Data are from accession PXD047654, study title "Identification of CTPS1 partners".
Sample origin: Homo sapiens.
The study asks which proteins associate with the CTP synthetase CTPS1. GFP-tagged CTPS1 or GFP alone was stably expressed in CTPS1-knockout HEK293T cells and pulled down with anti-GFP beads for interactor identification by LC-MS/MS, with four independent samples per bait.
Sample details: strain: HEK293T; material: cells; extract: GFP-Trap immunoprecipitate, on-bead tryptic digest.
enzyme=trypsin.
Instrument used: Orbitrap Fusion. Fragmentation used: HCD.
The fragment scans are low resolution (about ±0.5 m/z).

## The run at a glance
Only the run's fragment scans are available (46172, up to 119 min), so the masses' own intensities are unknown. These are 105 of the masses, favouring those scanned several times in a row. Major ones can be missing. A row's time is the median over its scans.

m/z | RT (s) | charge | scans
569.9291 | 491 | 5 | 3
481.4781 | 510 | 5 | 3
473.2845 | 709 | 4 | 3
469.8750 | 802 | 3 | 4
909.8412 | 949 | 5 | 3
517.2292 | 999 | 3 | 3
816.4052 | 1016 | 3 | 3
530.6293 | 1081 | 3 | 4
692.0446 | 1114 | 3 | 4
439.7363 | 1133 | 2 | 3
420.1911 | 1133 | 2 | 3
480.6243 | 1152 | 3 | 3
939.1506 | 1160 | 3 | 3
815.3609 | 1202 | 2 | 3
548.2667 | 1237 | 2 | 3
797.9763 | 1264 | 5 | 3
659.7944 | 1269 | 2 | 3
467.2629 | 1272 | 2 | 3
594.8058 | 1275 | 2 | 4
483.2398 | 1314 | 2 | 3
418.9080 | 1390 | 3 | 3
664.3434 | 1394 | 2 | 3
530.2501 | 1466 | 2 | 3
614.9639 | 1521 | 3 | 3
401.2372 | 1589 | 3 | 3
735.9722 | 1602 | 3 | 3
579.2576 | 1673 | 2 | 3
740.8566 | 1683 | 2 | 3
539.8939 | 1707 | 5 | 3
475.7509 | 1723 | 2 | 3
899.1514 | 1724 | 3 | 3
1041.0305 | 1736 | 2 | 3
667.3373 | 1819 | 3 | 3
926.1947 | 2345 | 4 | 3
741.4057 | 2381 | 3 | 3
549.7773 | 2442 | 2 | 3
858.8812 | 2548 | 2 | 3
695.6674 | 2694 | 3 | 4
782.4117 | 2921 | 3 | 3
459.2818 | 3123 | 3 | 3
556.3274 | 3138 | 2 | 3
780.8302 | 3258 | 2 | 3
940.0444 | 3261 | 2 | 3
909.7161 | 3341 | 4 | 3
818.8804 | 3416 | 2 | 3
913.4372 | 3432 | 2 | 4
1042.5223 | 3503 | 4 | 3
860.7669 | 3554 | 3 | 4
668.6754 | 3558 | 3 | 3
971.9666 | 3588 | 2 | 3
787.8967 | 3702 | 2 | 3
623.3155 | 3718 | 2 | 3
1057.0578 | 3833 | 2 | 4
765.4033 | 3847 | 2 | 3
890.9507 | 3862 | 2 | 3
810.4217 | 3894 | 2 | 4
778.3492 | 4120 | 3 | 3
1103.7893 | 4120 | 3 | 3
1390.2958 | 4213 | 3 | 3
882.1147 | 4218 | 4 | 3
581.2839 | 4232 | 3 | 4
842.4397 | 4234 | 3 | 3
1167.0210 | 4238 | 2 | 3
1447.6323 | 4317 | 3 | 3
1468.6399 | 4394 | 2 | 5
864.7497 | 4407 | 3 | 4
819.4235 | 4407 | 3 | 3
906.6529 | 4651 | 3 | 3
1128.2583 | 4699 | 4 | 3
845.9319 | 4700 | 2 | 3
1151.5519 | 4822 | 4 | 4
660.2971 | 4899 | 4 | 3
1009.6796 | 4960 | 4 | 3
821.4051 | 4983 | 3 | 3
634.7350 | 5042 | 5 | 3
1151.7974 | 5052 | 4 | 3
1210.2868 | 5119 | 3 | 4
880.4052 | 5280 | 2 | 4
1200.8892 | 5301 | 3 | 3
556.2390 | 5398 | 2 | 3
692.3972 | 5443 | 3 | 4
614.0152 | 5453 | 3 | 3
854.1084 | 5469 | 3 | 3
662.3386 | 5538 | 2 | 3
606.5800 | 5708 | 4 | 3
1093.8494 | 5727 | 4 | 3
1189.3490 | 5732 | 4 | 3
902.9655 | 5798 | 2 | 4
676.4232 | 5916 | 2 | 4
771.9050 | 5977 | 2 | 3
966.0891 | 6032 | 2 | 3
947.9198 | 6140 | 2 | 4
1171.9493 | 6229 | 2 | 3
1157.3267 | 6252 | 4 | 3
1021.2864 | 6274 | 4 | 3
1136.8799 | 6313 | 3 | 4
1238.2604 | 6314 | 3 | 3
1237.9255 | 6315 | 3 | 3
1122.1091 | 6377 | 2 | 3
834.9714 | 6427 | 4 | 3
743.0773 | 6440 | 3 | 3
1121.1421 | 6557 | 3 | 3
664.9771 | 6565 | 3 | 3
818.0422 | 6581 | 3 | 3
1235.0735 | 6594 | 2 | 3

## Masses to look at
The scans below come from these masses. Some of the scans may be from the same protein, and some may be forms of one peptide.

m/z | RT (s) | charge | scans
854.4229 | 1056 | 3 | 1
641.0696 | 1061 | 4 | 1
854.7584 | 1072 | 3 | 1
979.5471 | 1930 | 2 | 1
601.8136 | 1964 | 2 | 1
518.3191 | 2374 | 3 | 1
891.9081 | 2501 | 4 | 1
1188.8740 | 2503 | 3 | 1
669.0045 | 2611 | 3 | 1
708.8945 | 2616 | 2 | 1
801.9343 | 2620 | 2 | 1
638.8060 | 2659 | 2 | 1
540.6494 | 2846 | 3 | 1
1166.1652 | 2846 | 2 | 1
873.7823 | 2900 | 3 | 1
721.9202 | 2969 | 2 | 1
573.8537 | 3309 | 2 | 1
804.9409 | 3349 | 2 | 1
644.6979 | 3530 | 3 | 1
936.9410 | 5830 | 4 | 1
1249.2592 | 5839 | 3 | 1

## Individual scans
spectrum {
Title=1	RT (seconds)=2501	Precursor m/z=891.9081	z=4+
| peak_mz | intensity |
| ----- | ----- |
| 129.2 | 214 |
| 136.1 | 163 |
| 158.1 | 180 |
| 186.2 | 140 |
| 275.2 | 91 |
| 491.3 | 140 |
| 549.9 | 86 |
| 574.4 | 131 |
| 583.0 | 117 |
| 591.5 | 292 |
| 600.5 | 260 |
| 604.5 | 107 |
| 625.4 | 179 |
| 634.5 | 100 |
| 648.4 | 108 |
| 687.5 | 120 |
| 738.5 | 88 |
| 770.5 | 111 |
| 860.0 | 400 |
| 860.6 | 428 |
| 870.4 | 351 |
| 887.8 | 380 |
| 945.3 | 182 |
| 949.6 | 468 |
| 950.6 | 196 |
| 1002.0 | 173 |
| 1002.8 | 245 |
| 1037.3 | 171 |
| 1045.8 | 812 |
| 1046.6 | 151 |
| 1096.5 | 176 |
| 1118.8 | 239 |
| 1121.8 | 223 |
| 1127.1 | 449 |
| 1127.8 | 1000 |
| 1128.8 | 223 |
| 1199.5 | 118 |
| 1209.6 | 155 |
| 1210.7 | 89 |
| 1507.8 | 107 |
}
Putative peptide: NASEDNHSENTLYSNDNGSNLQREATVISEQK 0.90
Source protein: Serum response factor-binding protein 1 (SRFBP1, Q8NEF9)
Labelled peaks: 129.2 y1-18 | 136.1 immonium Y | 158.1 a2 | 186.2 b2 | 275.2 y2 | 491.3 y4 | 549.9 b10^2 | 600.5 b11^2 | 604.5 y5 | 738.5 b13^2 | 945.3 y17^2 | 1002.0 y18^2 | 1045.8 y19^2 | 1127.1 y20^2 | 1199.5 b11

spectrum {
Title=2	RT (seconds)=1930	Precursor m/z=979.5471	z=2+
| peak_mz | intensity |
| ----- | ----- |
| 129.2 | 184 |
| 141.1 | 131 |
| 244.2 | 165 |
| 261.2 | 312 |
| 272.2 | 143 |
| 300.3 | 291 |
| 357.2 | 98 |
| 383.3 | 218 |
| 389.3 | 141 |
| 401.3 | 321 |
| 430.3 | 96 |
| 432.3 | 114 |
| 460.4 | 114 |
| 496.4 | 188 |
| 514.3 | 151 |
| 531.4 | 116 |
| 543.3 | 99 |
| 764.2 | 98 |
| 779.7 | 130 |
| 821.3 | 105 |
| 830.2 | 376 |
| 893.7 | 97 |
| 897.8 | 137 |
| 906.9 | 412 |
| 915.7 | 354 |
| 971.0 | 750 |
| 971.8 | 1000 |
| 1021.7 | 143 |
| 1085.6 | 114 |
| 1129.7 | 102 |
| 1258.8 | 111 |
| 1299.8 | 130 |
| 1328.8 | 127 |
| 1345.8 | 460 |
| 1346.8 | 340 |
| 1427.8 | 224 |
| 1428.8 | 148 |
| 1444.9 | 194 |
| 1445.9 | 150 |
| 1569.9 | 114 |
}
Putative peptide: LWTLVSEQTRVNAAKNK 0.99
Source protein: Large ribosomal subunit protein uL15 (RPL27A, P46776)
Labelled peaks: 129.2 y1-18 | 244.2 y2-17 | 261.2 y2 | 272.2 a2 | 300.3 b2 | 383.3 b3-18 | 389.3 y3 | 401.3 b3 | 460.4 y4 | 496.4 b4-18 | 514.3 b4 or y5-17 | 531.4 y5 | 779.7 y14^2 | 830.2 y15^2 | 906.9 b16^2 | 971.0 precursor-18^2 | 1129.7 y10 | 1258.8 y11 | 1328.8 y12-17 | 1345.8 y12 | 1346.8 y12 M+1 | 1427.8 b12 | 1428.8 b12 M+1 | 1444.9 y13 | 1445.9 y13 M+1 | 1569.9 b14

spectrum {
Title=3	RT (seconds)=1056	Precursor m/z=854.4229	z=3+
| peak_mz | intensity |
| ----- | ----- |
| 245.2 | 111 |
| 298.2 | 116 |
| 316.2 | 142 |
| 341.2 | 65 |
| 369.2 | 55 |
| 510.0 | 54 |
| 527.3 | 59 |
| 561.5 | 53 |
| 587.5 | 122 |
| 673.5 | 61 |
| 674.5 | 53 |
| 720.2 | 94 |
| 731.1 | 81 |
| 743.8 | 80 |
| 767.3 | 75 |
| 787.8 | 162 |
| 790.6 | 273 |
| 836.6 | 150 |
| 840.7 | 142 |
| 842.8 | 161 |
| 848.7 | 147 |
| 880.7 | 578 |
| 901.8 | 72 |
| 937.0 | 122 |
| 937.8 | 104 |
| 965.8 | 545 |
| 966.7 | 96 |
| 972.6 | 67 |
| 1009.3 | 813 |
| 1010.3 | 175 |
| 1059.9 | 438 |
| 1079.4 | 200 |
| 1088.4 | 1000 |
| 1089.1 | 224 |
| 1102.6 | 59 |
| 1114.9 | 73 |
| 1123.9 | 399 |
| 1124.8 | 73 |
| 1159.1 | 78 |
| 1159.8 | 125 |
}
Putative peptide: EDAAGTSGLGELNSREQTNQSLRK 0.90
Source protein: G patch domain-containing protein 4 (GPATCH4, Q5T3I0)
Labelled peaks: 245.2 b2 | 298.2 b3-18 | 316.2 b3 | 369.2 b4-18 | 527.3 b6-18 | 587.5 y15^3 | 731.1 y12^2 | 787.8 y13^2 | 848.7 precursor-18^3 | 880.7 y15^2 | 937.0 y16^2 | 965.8 y17^2 or b19^2 | 1009.3 y18^2 | 1059.9 y19^2 | 1088.4 y20^2 | 1123.9 y21^2 | 1159.1 y22^2

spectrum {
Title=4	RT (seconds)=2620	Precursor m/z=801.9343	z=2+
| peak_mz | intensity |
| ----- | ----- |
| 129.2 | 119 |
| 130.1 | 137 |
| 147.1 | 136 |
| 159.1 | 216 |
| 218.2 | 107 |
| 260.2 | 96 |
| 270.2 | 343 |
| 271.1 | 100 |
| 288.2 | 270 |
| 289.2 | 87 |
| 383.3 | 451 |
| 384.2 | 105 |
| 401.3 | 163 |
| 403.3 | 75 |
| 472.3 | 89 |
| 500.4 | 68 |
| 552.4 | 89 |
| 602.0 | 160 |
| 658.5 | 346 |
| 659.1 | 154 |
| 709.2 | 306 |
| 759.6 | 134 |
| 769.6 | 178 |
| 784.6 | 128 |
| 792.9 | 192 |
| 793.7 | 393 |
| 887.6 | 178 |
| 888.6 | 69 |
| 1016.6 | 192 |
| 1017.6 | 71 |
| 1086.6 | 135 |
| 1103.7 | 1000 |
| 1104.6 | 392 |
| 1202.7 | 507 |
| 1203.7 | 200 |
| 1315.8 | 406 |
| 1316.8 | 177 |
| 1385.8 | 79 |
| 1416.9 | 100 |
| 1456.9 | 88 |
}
Putative peptide: WTLVSEQTRVNAAK 0.99
Source protein: Large ribosomal subunit protein uL15 (RPL27A, P46776)
Labelled peaks: 129.2 y1-18 | 130.1 y1-17 | 147.1 y1 | 218.2 y2 | 260.2 a2 | 270.2 b2-18 | 288.2 b2 | 289.2 y3 | 383.3 b3-18 | 384.2 b3-18 M+1 | 401.3 b3 | 403.3 y4 | 472.3 a4 | 500.4 b4 | 552.4 y10^2 | 602.0 y11^2 | 658.5 y6 | 709.2 y13^2 | 759.6 y7 | 792.9 precursor-18^2 | 887.6 y8 | 888.6 y8 M+1 | 1016.6 y9 | 1017.6 y9 M+1 | 1086.6 y10-17 | 1103.7 y10 | 1104.6 y10 M+1 | 1202.7 y11 | 1203.7 y11 M+1 | 1315.8 y12 | 1316.8 y12 M+1 | 1385.8 b12 | 1416.9 y13 | 1456.9 b13

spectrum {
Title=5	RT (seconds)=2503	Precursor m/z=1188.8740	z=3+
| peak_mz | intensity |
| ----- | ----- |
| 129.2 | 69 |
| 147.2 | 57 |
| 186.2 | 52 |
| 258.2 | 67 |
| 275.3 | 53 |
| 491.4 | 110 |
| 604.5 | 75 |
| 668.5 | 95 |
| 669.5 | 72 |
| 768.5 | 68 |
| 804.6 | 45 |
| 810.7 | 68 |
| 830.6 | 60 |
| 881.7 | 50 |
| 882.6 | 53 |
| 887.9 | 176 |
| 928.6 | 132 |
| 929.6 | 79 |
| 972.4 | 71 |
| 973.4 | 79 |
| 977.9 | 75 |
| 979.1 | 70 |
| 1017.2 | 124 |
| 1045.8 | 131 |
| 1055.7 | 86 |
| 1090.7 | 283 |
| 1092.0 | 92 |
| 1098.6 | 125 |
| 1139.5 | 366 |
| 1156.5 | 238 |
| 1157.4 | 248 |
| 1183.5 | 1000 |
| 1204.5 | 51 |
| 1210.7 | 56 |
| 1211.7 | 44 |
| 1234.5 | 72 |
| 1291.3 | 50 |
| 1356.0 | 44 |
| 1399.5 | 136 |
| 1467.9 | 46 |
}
The same neutral mass as scan 1, in a different charge state and at about the same time. The peaks in common include scan 1's b2, y2, y4, y5 and y19^2.
Putative peptide: NASEDNHSENTLYSNDNGSNLQREATVISEQK 0.90
Source protein: Serum response factor-binding protein 1 (SRFBP1, Q8NEF9)
Labelled peaks: 147.2 y1 | 186.2 b2 | 258.2 y2-17 | 275.3 y2 | 491.4 y4 | 604.5 y5 | 668.5 y18^3 | 768.5 b7 | 804.6 y7 | 830.6 y15^2 | 887.9 y16^2 | 1017.2 y27^3 or b19-17^2 | 1045.8 y19^2 | 1098.6 b10 | 1234.5 y22^2 | 1291.3 y23^2 | 1356.0 y24^2 | 1399.5 y25^2 | 1467.9 y26^2

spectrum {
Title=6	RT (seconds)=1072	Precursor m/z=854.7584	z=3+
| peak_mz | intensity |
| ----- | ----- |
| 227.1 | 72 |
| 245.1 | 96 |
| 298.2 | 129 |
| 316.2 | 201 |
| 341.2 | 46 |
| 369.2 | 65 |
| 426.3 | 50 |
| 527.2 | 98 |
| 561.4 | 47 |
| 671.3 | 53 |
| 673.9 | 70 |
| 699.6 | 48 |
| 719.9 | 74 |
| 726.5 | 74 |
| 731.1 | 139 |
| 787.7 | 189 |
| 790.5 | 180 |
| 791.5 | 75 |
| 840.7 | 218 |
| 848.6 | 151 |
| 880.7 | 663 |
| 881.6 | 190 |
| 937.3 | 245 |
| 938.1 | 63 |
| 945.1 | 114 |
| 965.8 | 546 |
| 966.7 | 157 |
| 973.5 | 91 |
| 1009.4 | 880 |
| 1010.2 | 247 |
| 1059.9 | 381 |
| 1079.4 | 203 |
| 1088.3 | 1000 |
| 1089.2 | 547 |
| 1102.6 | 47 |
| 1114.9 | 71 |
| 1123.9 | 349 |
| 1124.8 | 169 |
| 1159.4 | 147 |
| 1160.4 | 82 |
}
Putative peptide: EDAAGTSGLGELNSREQTNQSLRK with an M+1 precursor 0.85 or another sequence or form 0.15
Source protein: G patch domain-containing protein 4 (GPATCH4, Q5T3I0)
Labelled peaks: 227.1 b2-18 | 245.1 b2 | 298.2 b3-18 | 316.2 b3 | 369.2 b4-18 | 426.3 b5-18 | 527.2 b6-18 | 671.3 b8-18 | 673.9 y11^2 | 731.1 y12^2 | 787.7 y13^2 | 848.6 precursor-18^3 | 880.7 y15^2 | 937.3 y16^2 | 965.8 y17^2 or b19^2 | 1009.4 y18^2 | 1059.9 y19^2 | 1088.3 y20^2 | 1123.9 y21^2 | 1159.4 y22^2

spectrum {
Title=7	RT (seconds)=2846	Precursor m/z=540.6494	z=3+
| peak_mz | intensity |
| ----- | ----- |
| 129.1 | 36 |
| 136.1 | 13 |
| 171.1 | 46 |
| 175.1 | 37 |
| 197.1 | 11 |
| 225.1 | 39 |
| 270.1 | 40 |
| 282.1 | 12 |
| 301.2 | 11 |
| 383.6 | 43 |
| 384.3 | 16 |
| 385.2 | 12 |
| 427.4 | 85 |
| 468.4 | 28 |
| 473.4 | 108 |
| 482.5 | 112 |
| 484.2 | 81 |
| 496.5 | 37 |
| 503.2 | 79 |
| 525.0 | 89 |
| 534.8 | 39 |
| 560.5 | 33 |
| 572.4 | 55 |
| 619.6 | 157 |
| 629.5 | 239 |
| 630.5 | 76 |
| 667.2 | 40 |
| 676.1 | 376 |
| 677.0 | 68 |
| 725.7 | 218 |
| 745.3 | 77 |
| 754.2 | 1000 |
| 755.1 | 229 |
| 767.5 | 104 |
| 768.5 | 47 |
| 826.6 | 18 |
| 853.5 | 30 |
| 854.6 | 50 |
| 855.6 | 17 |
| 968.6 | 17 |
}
Putative peptide: IGVILRDSHGVAQVR 0.99
Source protein: Small ribosomal subunit protein uS15 (RPS13, P62277)
Labelled peaks: 171.1 b2 | 175.1 y1 | 270.1 b3 | 427.4 y8^2 | 468.4 a5 | 473.4 y4 | 484.2 y13^3 | 503.2 y14^3 | 525.0 b10^2 | 534.8 precursor-18^3 | 572.4 y5 | 619.6 y11^2 | 629.5 y6 | 630.5 y6 M+1 | 676.1 y12^2 | 725.7 y13^2 | 754.2 y14^2 | 767.5 b7 | 768.5 b7 M+1 | 853.5 y8 | 854.6 b8 | 855.6 b8 M+1 | 968.6 y9

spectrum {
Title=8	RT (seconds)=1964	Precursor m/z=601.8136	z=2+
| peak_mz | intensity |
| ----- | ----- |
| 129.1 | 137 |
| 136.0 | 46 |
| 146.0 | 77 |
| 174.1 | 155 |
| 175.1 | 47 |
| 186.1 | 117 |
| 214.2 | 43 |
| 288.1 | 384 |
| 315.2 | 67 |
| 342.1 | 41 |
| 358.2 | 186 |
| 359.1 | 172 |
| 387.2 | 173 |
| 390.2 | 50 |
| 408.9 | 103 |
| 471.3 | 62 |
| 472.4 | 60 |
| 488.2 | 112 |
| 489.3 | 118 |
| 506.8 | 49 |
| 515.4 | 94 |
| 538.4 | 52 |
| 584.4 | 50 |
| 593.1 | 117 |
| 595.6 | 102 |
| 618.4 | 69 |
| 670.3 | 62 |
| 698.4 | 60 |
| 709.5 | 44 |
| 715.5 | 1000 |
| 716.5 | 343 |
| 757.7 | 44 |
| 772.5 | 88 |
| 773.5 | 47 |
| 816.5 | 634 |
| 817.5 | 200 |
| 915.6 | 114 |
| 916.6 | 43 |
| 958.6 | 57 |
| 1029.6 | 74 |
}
Putative peptide: [+42.0106]-MNVTPEVKSR 0.99
Source protein: G patch domain-containing protein 4 (GPATCH4, Q5T3I0)
Labelled peaks: 146.0 a1 | 174.1 b1 | 288.1 b2 | 358.2 y6^2 | 387.2 b3 | 390.2 y3 | 408.9 y7^2 | 488.2 b4 | 489.3 y4 | 515.4 y9^2 | 593.1 precursor-18^2 | 618.4 y5 | 698.4 y6-17 | 715.5 y6 | 716.5 y6 M+1 | 816.5 y7 | 817.5 y7 M+1 | 915.6 y8 | 916.6 y8 M+1 | 1029.6 y9

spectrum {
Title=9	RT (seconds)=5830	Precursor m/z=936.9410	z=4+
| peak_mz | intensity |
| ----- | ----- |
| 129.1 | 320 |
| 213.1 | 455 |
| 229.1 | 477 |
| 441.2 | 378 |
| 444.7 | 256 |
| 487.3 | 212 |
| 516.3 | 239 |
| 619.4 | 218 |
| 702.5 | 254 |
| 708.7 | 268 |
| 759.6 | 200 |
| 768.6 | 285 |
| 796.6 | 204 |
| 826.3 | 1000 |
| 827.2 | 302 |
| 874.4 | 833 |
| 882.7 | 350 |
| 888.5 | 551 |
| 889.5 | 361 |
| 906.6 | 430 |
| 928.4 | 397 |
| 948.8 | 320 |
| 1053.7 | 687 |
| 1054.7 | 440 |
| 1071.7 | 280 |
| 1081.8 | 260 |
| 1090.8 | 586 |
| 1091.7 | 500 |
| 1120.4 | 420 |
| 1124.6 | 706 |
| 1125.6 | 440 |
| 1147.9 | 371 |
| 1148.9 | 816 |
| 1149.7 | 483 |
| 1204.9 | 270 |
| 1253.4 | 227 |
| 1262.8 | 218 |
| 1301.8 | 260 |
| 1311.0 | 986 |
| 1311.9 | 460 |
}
Putative peptide: KYVDLTVSFAPDIDGDEDLPGPPVRYYFSHDTD with an M+1 precursor 0.90
Source protein: Ubiquitin-like modifier-activating enzyme 6 (UBA6, A0AVT1)
Labelled peaks: 487.3 y4 | 619.4 b5 | 702.5 b6-18 or y18-18^3 | 708.7 y18^3 | 874.4 y23^3 | 882.7 y15^2 | 888.5 b8-18 | 889.5 b8-18 M+1 | 906.6 b8 | 1053.7 b9 | 1054.7 b9 M+1 | 1081.8 y19-18^2 | 1090.8 y19^2 | 1124.6 b10 or b21^2 | 1147.9 y20^2 | 1204.9 y21^2 | 1253.4 y22-18^2 | 1301.8 y23-18^2 | 1311.0 y23^2

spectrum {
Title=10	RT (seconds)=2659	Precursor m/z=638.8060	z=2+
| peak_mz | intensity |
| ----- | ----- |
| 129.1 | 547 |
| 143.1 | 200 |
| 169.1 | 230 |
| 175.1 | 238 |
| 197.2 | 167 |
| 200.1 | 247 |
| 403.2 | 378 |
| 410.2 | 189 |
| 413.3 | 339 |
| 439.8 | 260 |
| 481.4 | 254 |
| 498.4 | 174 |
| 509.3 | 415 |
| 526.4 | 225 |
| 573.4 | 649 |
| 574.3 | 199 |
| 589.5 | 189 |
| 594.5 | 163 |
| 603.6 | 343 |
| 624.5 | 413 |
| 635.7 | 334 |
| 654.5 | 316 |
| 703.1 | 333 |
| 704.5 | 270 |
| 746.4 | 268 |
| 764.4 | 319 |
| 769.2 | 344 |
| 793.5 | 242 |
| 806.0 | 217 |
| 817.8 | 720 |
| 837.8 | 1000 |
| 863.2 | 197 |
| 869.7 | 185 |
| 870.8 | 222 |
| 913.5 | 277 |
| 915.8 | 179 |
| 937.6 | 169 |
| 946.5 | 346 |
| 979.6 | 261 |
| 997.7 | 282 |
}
Putative peptide: unknown

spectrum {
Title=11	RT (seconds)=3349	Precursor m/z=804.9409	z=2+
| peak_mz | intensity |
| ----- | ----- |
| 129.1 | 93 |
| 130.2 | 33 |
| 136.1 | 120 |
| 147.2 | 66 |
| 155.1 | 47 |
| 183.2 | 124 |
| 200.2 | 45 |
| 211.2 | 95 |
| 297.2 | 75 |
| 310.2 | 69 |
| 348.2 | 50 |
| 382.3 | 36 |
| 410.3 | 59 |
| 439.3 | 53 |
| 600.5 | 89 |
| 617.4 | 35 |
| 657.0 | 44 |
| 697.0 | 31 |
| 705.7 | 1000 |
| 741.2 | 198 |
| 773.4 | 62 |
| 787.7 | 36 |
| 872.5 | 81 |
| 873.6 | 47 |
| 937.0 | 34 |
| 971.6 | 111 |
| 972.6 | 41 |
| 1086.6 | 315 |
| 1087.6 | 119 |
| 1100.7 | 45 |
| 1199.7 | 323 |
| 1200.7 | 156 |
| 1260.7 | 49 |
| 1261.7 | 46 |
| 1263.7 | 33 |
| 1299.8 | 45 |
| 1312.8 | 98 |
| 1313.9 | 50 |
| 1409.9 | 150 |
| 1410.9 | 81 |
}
Putative peptide: GAAPIIDVVRSGYYK 0.99
Source protein: Large ribosomal subunit protein uL15 (RPL27A, P46776)
Labelled peaks: 129.1 b2 | 136.1 immonium Y | 147.2 y1 | 183.2 b3-17 | 200.2 b3 | 297.2 b4 | 310.2 y2 | 382.3 a5 | 410.3 b5 | 600.5 y10^2 | 617.4 y5 | 657.0 y11^2 | 705.7 y12^2 | 741.2 y13^2 | 773.4 y6 | 872.5 y7 | 873.6 y7 M+1 | 971.6 y8 | 972.6 y8 M+1 | 1086.6 y9 | 1087.6 y9 M+1 | 1199.7 y10 | 1200.7 y10 M+1 | 1299.8 b13 | 1312.8 y11 | 1313.9 y11 M+1 | 1409.9 y12 | 1410.9 y12 M+1

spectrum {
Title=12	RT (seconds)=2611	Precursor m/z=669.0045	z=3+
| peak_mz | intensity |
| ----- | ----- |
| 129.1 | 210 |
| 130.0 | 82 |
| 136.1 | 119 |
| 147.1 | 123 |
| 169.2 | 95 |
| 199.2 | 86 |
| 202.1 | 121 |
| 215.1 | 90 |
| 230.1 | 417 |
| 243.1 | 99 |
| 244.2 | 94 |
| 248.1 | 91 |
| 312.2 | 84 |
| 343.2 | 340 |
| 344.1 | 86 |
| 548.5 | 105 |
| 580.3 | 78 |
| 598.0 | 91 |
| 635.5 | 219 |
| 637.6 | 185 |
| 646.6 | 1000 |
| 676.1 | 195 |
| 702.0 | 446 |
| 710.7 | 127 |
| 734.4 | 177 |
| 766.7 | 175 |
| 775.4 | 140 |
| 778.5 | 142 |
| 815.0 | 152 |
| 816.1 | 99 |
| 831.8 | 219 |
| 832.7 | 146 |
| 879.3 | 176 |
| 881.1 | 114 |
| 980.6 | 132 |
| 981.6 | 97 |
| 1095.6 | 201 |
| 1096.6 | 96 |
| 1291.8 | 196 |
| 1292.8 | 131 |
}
Putative peptide: NDILEEPVDSDSTKTLTK 0.99
Source protein: Zinc finger protein 644 (ZNF644, Q9H582)
Labelled peaks: 129.1 y1-18 | 147.1 y1 | 202.1 a2 | 230.1 b2 | 248.1 y2 | 343.2 b3 | 548.5 y10^2 | 598.0 y11^2 | 637.6 y12-18^2 | 646.6 y12^2 | 702.0 y13-18^2 | 710.7 y13^2 | 775.4 y14^2 | 778.5 y7 | 831.8 y15^2 | 980.6 y9 | 981.6 y9 M+1 | 1095.6 y10 | 1096.6 y10 M+1 | 1291.8 y12 | 1292.8 y12 M+1

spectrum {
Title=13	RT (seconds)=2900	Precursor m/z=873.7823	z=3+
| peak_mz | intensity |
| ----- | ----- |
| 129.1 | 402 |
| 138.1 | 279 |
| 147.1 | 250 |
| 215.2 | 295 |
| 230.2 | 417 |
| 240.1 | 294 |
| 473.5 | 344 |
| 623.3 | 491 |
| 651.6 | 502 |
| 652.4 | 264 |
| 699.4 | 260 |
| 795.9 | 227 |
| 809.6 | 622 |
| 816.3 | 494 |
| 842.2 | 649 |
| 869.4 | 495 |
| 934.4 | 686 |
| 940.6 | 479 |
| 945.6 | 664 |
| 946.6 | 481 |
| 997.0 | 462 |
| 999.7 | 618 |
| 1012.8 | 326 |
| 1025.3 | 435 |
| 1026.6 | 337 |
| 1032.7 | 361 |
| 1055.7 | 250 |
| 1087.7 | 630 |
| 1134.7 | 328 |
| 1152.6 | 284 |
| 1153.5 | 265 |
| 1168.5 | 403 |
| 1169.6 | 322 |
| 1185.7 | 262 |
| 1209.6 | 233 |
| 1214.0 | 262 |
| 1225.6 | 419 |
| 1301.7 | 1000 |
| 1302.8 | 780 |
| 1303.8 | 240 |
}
Putative peptide: none found

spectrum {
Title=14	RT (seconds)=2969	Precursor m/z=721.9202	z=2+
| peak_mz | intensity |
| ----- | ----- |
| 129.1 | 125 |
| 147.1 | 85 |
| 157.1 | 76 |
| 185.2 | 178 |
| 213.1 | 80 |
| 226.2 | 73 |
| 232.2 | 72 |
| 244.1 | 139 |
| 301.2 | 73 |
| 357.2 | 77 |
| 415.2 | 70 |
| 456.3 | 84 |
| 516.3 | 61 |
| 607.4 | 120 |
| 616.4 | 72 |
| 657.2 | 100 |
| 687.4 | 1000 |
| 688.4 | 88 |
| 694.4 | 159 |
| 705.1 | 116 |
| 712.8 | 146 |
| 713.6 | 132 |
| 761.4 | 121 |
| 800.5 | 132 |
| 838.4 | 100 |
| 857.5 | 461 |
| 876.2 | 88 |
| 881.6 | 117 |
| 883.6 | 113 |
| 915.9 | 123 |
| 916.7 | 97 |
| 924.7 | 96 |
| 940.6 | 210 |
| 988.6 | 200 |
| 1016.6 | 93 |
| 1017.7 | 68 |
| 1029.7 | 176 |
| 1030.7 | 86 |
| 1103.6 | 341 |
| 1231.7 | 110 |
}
Putative peptide: ENGITQALRVTLK 0.95
Source protein: G patch domain-containing protein 4 (GPATCH4, Q5T3I0)
Labelled peaks: 129.1 y1-18 | 147.1 y1 | 226.2 b2-18 | 244.1 b2 | 301.2 b3 | 616.4 y5 | 712.8 precursor-18^2 | 800.5 y7 | 1029.7 y9 | 1030.7 y9 M+1

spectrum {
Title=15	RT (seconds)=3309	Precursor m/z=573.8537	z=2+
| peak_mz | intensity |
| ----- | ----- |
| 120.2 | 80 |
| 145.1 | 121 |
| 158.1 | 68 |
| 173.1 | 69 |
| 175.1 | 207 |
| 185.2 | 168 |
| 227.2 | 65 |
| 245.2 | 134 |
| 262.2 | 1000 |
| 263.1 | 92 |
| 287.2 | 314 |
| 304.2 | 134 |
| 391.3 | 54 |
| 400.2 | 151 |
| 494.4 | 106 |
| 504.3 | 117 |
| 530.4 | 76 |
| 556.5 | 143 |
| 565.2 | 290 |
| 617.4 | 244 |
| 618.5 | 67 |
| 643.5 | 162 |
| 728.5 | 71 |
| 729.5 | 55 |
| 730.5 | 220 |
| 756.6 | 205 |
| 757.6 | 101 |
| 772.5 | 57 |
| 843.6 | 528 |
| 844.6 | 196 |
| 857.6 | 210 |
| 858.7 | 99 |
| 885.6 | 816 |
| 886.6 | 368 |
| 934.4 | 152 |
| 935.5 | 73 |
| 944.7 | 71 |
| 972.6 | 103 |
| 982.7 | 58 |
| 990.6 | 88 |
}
Putative peptide: FRLILIESR 0.99
Source protein: Small ribosomal subunit protein uS15 (RPS13, P62277)
Labelled peaks: 158.1 y1-17 | 175.1 y1 | 245.2 y2-17 | 262.2 y2 | 287.2 b2-17 | 304.2 b2 | 391.3 y3 | 400.2 b3-17 | 504.3 y4 | 530.4 b4 | 565.2 precursor-18^2 | 617.4 y5 | 618.5 y5 M+1 | 643.5 b5 | 728.5 a6 | 730.5 y6 | 756.6 b6 | 757.6 b6 M+1 | 843.6 y7 | 844.6 y7 M+1 | 857.6 a7 | 885.6 b7 | 886.6 b7 M+1 | 944.7 a8 | 972.6 b8 | 982.7 y8-17

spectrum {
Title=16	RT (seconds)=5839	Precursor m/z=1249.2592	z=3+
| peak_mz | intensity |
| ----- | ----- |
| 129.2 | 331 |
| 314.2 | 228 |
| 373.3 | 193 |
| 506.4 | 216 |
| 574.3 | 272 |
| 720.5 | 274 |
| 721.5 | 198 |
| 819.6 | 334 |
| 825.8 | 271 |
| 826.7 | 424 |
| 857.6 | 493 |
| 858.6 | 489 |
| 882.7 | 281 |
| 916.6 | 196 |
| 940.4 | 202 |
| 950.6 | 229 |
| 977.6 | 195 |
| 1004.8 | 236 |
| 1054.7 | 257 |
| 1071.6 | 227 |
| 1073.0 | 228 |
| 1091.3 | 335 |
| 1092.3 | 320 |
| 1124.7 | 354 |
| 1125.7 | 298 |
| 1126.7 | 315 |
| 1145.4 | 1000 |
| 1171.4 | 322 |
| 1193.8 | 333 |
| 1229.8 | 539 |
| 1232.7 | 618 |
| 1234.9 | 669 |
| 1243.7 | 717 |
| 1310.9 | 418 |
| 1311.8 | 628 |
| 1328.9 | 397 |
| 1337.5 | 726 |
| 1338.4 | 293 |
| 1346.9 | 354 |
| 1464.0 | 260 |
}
Putative peptide: KYVDLTVSFAPDIDGDEDLPGPPVRYYFSHDTD with an M+2 precursor 0.90
Source protein: Ubiquitin-like modifier-activating enzyme 6 (UBA6, A0AVT1)
Labelled peaks: 373.3 b3-18 | 506.4 b4 | 574.3 y5 | 720.5 b6 | 819.6 b7 | 825.8 y14^2 | 882.7 y15^2 | 940.4 y16^2 | 1004.8 y17^2 | 1124.7 b10 or b21^2 | 1310.9 y23^2

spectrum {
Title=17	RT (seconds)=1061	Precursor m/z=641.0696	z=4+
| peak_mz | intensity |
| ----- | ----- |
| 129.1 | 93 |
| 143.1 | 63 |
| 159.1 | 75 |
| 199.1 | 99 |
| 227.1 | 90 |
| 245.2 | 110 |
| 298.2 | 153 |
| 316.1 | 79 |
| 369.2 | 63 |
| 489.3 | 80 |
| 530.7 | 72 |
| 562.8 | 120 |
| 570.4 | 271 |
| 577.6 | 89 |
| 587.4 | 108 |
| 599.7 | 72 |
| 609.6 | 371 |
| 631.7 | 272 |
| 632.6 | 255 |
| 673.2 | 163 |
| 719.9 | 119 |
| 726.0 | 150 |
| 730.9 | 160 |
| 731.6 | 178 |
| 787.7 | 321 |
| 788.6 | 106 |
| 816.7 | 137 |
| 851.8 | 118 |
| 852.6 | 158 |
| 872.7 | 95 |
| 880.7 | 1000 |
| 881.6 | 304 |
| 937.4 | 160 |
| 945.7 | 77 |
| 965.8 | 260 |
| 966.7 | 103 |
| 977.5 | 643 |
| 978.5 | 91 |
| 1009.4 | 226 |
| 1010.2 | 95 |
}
Same neutral mass as scan 3, at another charge and at about the same time. The peaks in common include that scan's b2, y13^2, y15^2, y16^2 and y18^2.
Putative peptide: EDAAGTSGLGELNSREQTNQSLRK 0.90
Source protein: G patch domain-containing protein 4 (GPATCH4, Q5T3I0)
Labelled peaks: 245.2 b2 | 298.2 b3-18 | 369.2 b4-18 | 599.7 b13-18^2 | 631.7 y5 | 726.0 y20^3 | 787.7 y13^2 | 880.7 y15^2 | 937.4 y16^2 | 965.8 y17^2 | 1009.4 y18^2

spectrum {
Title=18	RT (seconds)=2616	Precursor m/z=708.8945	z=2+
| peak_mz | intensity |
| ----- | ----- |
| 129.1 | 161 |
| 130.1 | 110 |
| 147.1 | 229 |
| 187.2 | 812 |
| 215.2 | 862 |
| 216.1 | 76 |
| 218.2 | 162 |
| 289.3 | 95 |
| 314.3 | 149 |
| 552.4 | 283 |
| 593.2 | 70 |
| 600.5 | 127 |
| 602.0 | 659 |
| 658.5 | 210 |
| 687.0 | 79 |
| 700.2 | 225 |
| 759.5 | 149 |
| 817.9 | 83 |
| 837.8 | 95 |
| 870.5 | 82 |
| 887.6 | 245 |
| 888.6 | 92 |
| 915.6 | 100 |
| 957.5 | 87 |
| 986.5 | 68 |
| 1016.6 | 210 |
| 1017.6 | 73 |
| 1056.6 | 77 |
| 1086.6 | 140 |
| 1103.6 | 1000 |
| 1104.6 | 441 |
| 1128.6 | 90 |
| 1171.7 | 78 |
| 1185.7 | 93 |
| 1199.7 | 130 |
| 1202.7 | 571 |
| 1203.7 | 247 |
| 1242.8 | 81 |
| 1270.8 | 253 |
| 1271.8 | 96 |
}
Relative to scan 4, the neutral mass is about 186.08 Da lighter. Recurring here: scan 4's y2, y3, y8, y9, y10, y10^2, y11 and y11^2. Shifted by that mass: scan 4's b3 to 215.2 (b2 here), b4 to 314.3 (b3 here), b12 to 1199.7 (b11 here), b13 to 1270.8 (b12 here).
Putative peptide: TLVSEQTRVNAAK 0.99
Source protein: Large ribosomal subunit protein uL15 (RPL27A, P46776)
Labelled peaks: 129.1 y1-18 | 147.1 y1 | 187.2 a2 | 215.2 b2 | 218.2 y2 | 289.3 y3 | 314.3 b3 | 552.4 y10^2 | 593.2 y11-18^2 | 600.5 b11^2 | 602.0 y11^2 | 658.5 y6 or y12^2 | 700.2 precursor-18^2 | 759.5 y7 or b7 | 870.5 y8-17 | 887.6 y8 | 888.6 y8 M+1 | 915.6 b8 | 986.5 a9 | 1016.6 y9 | 1017.6 y9 M+1 | 1086.6 y10-17 | 1103.6 y10 | 1104.6 y10 M+1 | 1128.6 b10 | 1171.7 a11 | 1185.7 y11-17 | 1199.7 b11 | 1202.7 y11 | 1203.7 y11 M+1 | 1242.8 a12 | 1270.8 b12 | 1271.8 b12 M+1

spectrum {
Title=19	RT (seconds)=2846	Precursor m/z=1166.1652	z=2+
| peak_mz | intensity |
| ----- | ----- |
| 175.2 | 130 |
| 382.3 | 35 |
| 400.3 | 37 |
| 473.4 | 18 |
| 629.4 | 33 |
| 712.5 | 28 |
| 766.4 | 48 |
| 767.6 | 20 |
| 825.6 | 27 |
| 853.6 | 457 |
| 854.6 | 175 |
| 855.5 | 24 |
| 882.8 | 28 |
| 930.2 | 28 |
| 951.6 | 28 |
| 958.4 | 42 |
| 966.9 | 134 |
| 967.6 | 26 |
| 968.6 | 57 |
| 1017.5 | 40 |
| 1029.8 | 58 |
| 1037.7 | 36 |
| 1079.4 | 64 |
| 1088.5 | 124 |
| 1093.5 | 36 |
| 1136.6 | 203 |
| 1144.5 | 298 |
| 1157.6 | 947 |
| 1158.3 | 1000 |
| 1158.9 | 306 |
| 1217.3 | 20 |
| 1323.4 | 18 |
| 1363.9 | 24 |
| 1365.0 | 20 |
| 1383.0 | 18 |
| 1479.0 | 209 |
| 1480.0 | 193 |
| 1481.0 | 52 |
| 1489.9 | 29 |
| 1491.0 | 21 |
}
Against scan 7, the neutral mass is about 711.39 Da heavier. The peaks in common include scan 7's y1, y4, y6, y8 and y9. Moved by the same mass: scan 7's b2 to 882.8 (b9 here), b7 to 1479.0 (b14 here).
Putative peptide: KGLTPSQIGVILRDSHGVAQVR 0.99
Source protein: Small ribosomal subunit protein uS15 (RPS13, P62277)
Labelled peaks: 175.2 y1 | 382.3 b4-18 | 400.3 b4 | 473.4 y4 | 629.4 y6 | 712.5 b7 | 766.4 y7 | 767.6 y7 M+1 | 825.6 b8 | 853.6 y8 | 882.8 b9 | 930.2 b18^2 | 951.6 y9-17 | 966.9 y18^2 | 968.6 y9 | 1029.8 b20^2 | 1079.4 b21^2 | 1157.6 precursor-18^2 | 1363.9 b13 | 1365.0 b13 M+1 | 1479.0 b14 | 1480.0 b14 M+1 | 1489.9 y14-17 | 1491.0 y14-17 M+1

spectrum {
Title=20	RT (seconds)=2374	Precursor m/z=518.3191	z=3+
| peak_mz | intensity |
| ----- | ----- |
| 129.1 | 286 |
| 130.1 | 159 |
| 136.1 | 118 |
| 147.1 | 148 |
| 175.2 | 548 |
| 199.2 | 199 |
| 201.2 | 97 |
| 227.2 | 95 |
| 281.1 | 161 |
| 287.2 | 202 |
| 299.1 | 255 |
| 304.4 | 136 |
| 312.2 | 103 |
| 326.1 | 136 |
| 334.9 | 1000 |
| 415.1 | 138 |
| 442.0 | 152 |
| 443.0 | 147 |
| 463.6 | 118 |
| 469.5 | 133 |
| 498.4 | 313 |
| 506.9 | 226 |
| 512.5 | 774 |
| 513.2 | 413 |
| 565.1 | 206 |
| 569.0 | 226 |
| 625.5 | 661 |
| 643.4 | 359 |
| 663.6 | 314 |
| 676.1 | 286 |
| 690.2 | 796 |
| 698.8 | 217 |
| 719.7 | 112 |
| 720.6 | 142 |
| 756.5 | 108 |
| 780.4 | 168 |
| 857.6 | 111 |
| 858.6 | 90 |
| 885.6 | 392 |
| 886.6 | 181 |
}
Compared with scan 15, this peptide measures about 406.24 Da heavier. Shared peaks include that scan's b5, b6, b7 and y1.
Putative peptide: FRLILIESRIHR 0.99
Source protein: Small ribosomal subunit protein uS15 (RPS13, P62277)
Labelled peaks: 175.2 y1 | 287.2 b2-17 | 304.4 b2 or y7^3 | 312.2 y2 | 334.9 y5^2 | 469.5 y11^3 | 565.1 b9^2 | 569.0 y9^2 | 625.5 y10^2 | 643.4 b5 | 690.2 b11^2 | 756.5 b6 | 885.6 b7 | 886.6 b7 M+1

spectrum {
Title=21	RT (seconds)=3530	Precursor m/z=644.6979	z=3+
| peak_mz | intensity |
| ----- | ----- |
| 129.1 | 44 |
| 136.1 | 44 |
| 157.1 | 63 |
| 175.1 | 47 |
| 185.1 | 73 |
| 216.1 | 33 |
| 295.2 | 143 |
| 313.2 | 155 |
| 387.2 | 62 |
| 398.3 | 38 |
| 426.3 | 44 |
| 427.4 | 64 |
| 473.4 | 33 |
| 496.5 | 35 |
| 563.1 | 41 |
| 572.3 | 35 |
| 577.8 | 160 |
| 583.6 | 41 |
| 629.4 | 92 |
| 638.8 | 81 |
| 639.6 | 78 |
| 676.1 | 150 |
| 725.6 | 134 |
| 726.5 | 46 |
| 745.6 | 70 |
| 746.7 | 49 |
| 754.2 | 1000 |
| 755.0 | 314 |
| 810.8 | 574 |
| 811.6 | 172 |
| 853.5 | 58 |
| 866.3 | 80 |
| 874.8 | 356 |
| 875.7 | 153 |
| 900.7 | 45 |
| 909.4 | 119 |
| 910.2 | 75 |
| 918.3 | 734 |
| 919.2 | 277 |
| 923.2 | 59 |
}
Against scan 7, this peptide measures about 312.15 Da heavier. The peaks in common include scan 7's y4, y5, y6, y8, y8^2, y12^2, y13^2 and y14^2.
Putative peptide: PSQIGVILRDSHGVAQVR 0.99
Source protein: Small ribosomal subunit protein uS15 (RPS13, P62277)
Labelled peaks: 175.1 y1 | 185.1 b2 | 295.2 b3-18 | 313.2 b3 | 398.3 a4 | 426.3 b4 | 427.4 y8^2 | 473.4 y4 | 563.1 y10^2 | 572.3 y5 | 629.4 y6 | 638.8 precursor-18^3 | 676.1 y12^2 | 725.6 y13^2 | 754.2 y14^2 | 810.8 y15^2 | 853.5 y8 | 874.8 y16^2 | 909.4 y17-18^2 or y17-17^2 | 918.3 y17^2

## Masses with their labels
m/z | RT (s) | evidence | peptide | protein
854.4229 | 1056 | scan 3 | EDAAGTSGLGELNSREQTNQSLRK | GPATCH4
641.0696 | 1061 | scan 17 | EDAAGTSGLGELNSREQTNQSLRK | GPATCH4
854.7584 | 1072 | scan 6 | EDAAGTSGLGELNSREQTNQSLRK with an M+1 precursor | GPATCH4
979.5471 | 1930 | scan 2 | LWTLVSEQTRVNAAKNK | RPL27A
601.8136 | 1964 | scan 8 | [+42.0106]-MNVTPEVKSR | GPATCH4
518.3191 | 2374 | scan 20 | FRLILIESRIHR | RPS13
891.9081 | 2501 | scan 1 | NASEDNHSENTLYSNDNGSNLQREATVISEQK | SRFBP1
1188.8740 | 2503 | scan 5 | NASEDNHSENTLYSNDNGSNLQREATVISEQK | SRFBP1
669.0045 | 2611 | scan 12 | NDILEEPVDSDSTKTLTK | ZNF644
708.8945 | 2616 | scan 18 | TLVSEQTRVNAAK | RPL27A
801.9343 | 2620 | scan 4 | WTLVSEQTRVNAAK | RPL27A
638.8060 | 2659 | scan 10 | unassigned | -
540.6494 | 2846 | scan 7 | IGVILRDSHGVAQVR | RPS13
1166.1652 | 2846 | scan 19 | KGLTPSQIGVILRDSHGVAQVR | RPS13
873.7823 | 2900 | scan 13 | unassigned | -
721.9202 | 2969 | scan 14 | ENGITQALRVTLK | GPATCH4
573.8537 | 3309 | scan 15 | FRLILIESR | RPS13
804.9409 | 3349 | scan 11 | GAAPIIDVVRSGYYK | RPL27A
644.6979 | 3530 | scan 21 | PSQIGVILRDSHGVAQVR | RPS13
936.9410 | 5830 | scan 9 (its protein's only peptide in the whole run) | KYVDLTVSFAPDIDGDEDLPGPPVRYYFSHDTD with an M+1 precursor | UBA6 (rests on one peptide)
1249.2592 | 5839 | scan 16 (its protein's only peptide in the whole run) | KYVDLTVSFAPDIDGDEDLPGPPVRYYFSHDTD with an M+2 precursor | UBA6 (rests on one peptide)

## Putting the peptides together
- Scans 2, 4, 11 and 18: 4 peptides of Large ribosomal subunit protein uL15 (RPL27A, P46776). These scans cover residues 78-94 and 96-110 of its 148 residues.
- Scans 3, 6, 8, 14 and 17: 3 peptides of G patch domain-containing protein 4 (GPATCH4, Q5T3I0). These scans cover residues 1-10, 34-46 and 266-289 of its 446 residues.
- Scans 7, 15, 19, 20 and 21: 5 peptides of Small ribosomal subunit protein uS15 (RPS13, P62277). These scans cover residues 43-64 and 113-124 of its 151 residues.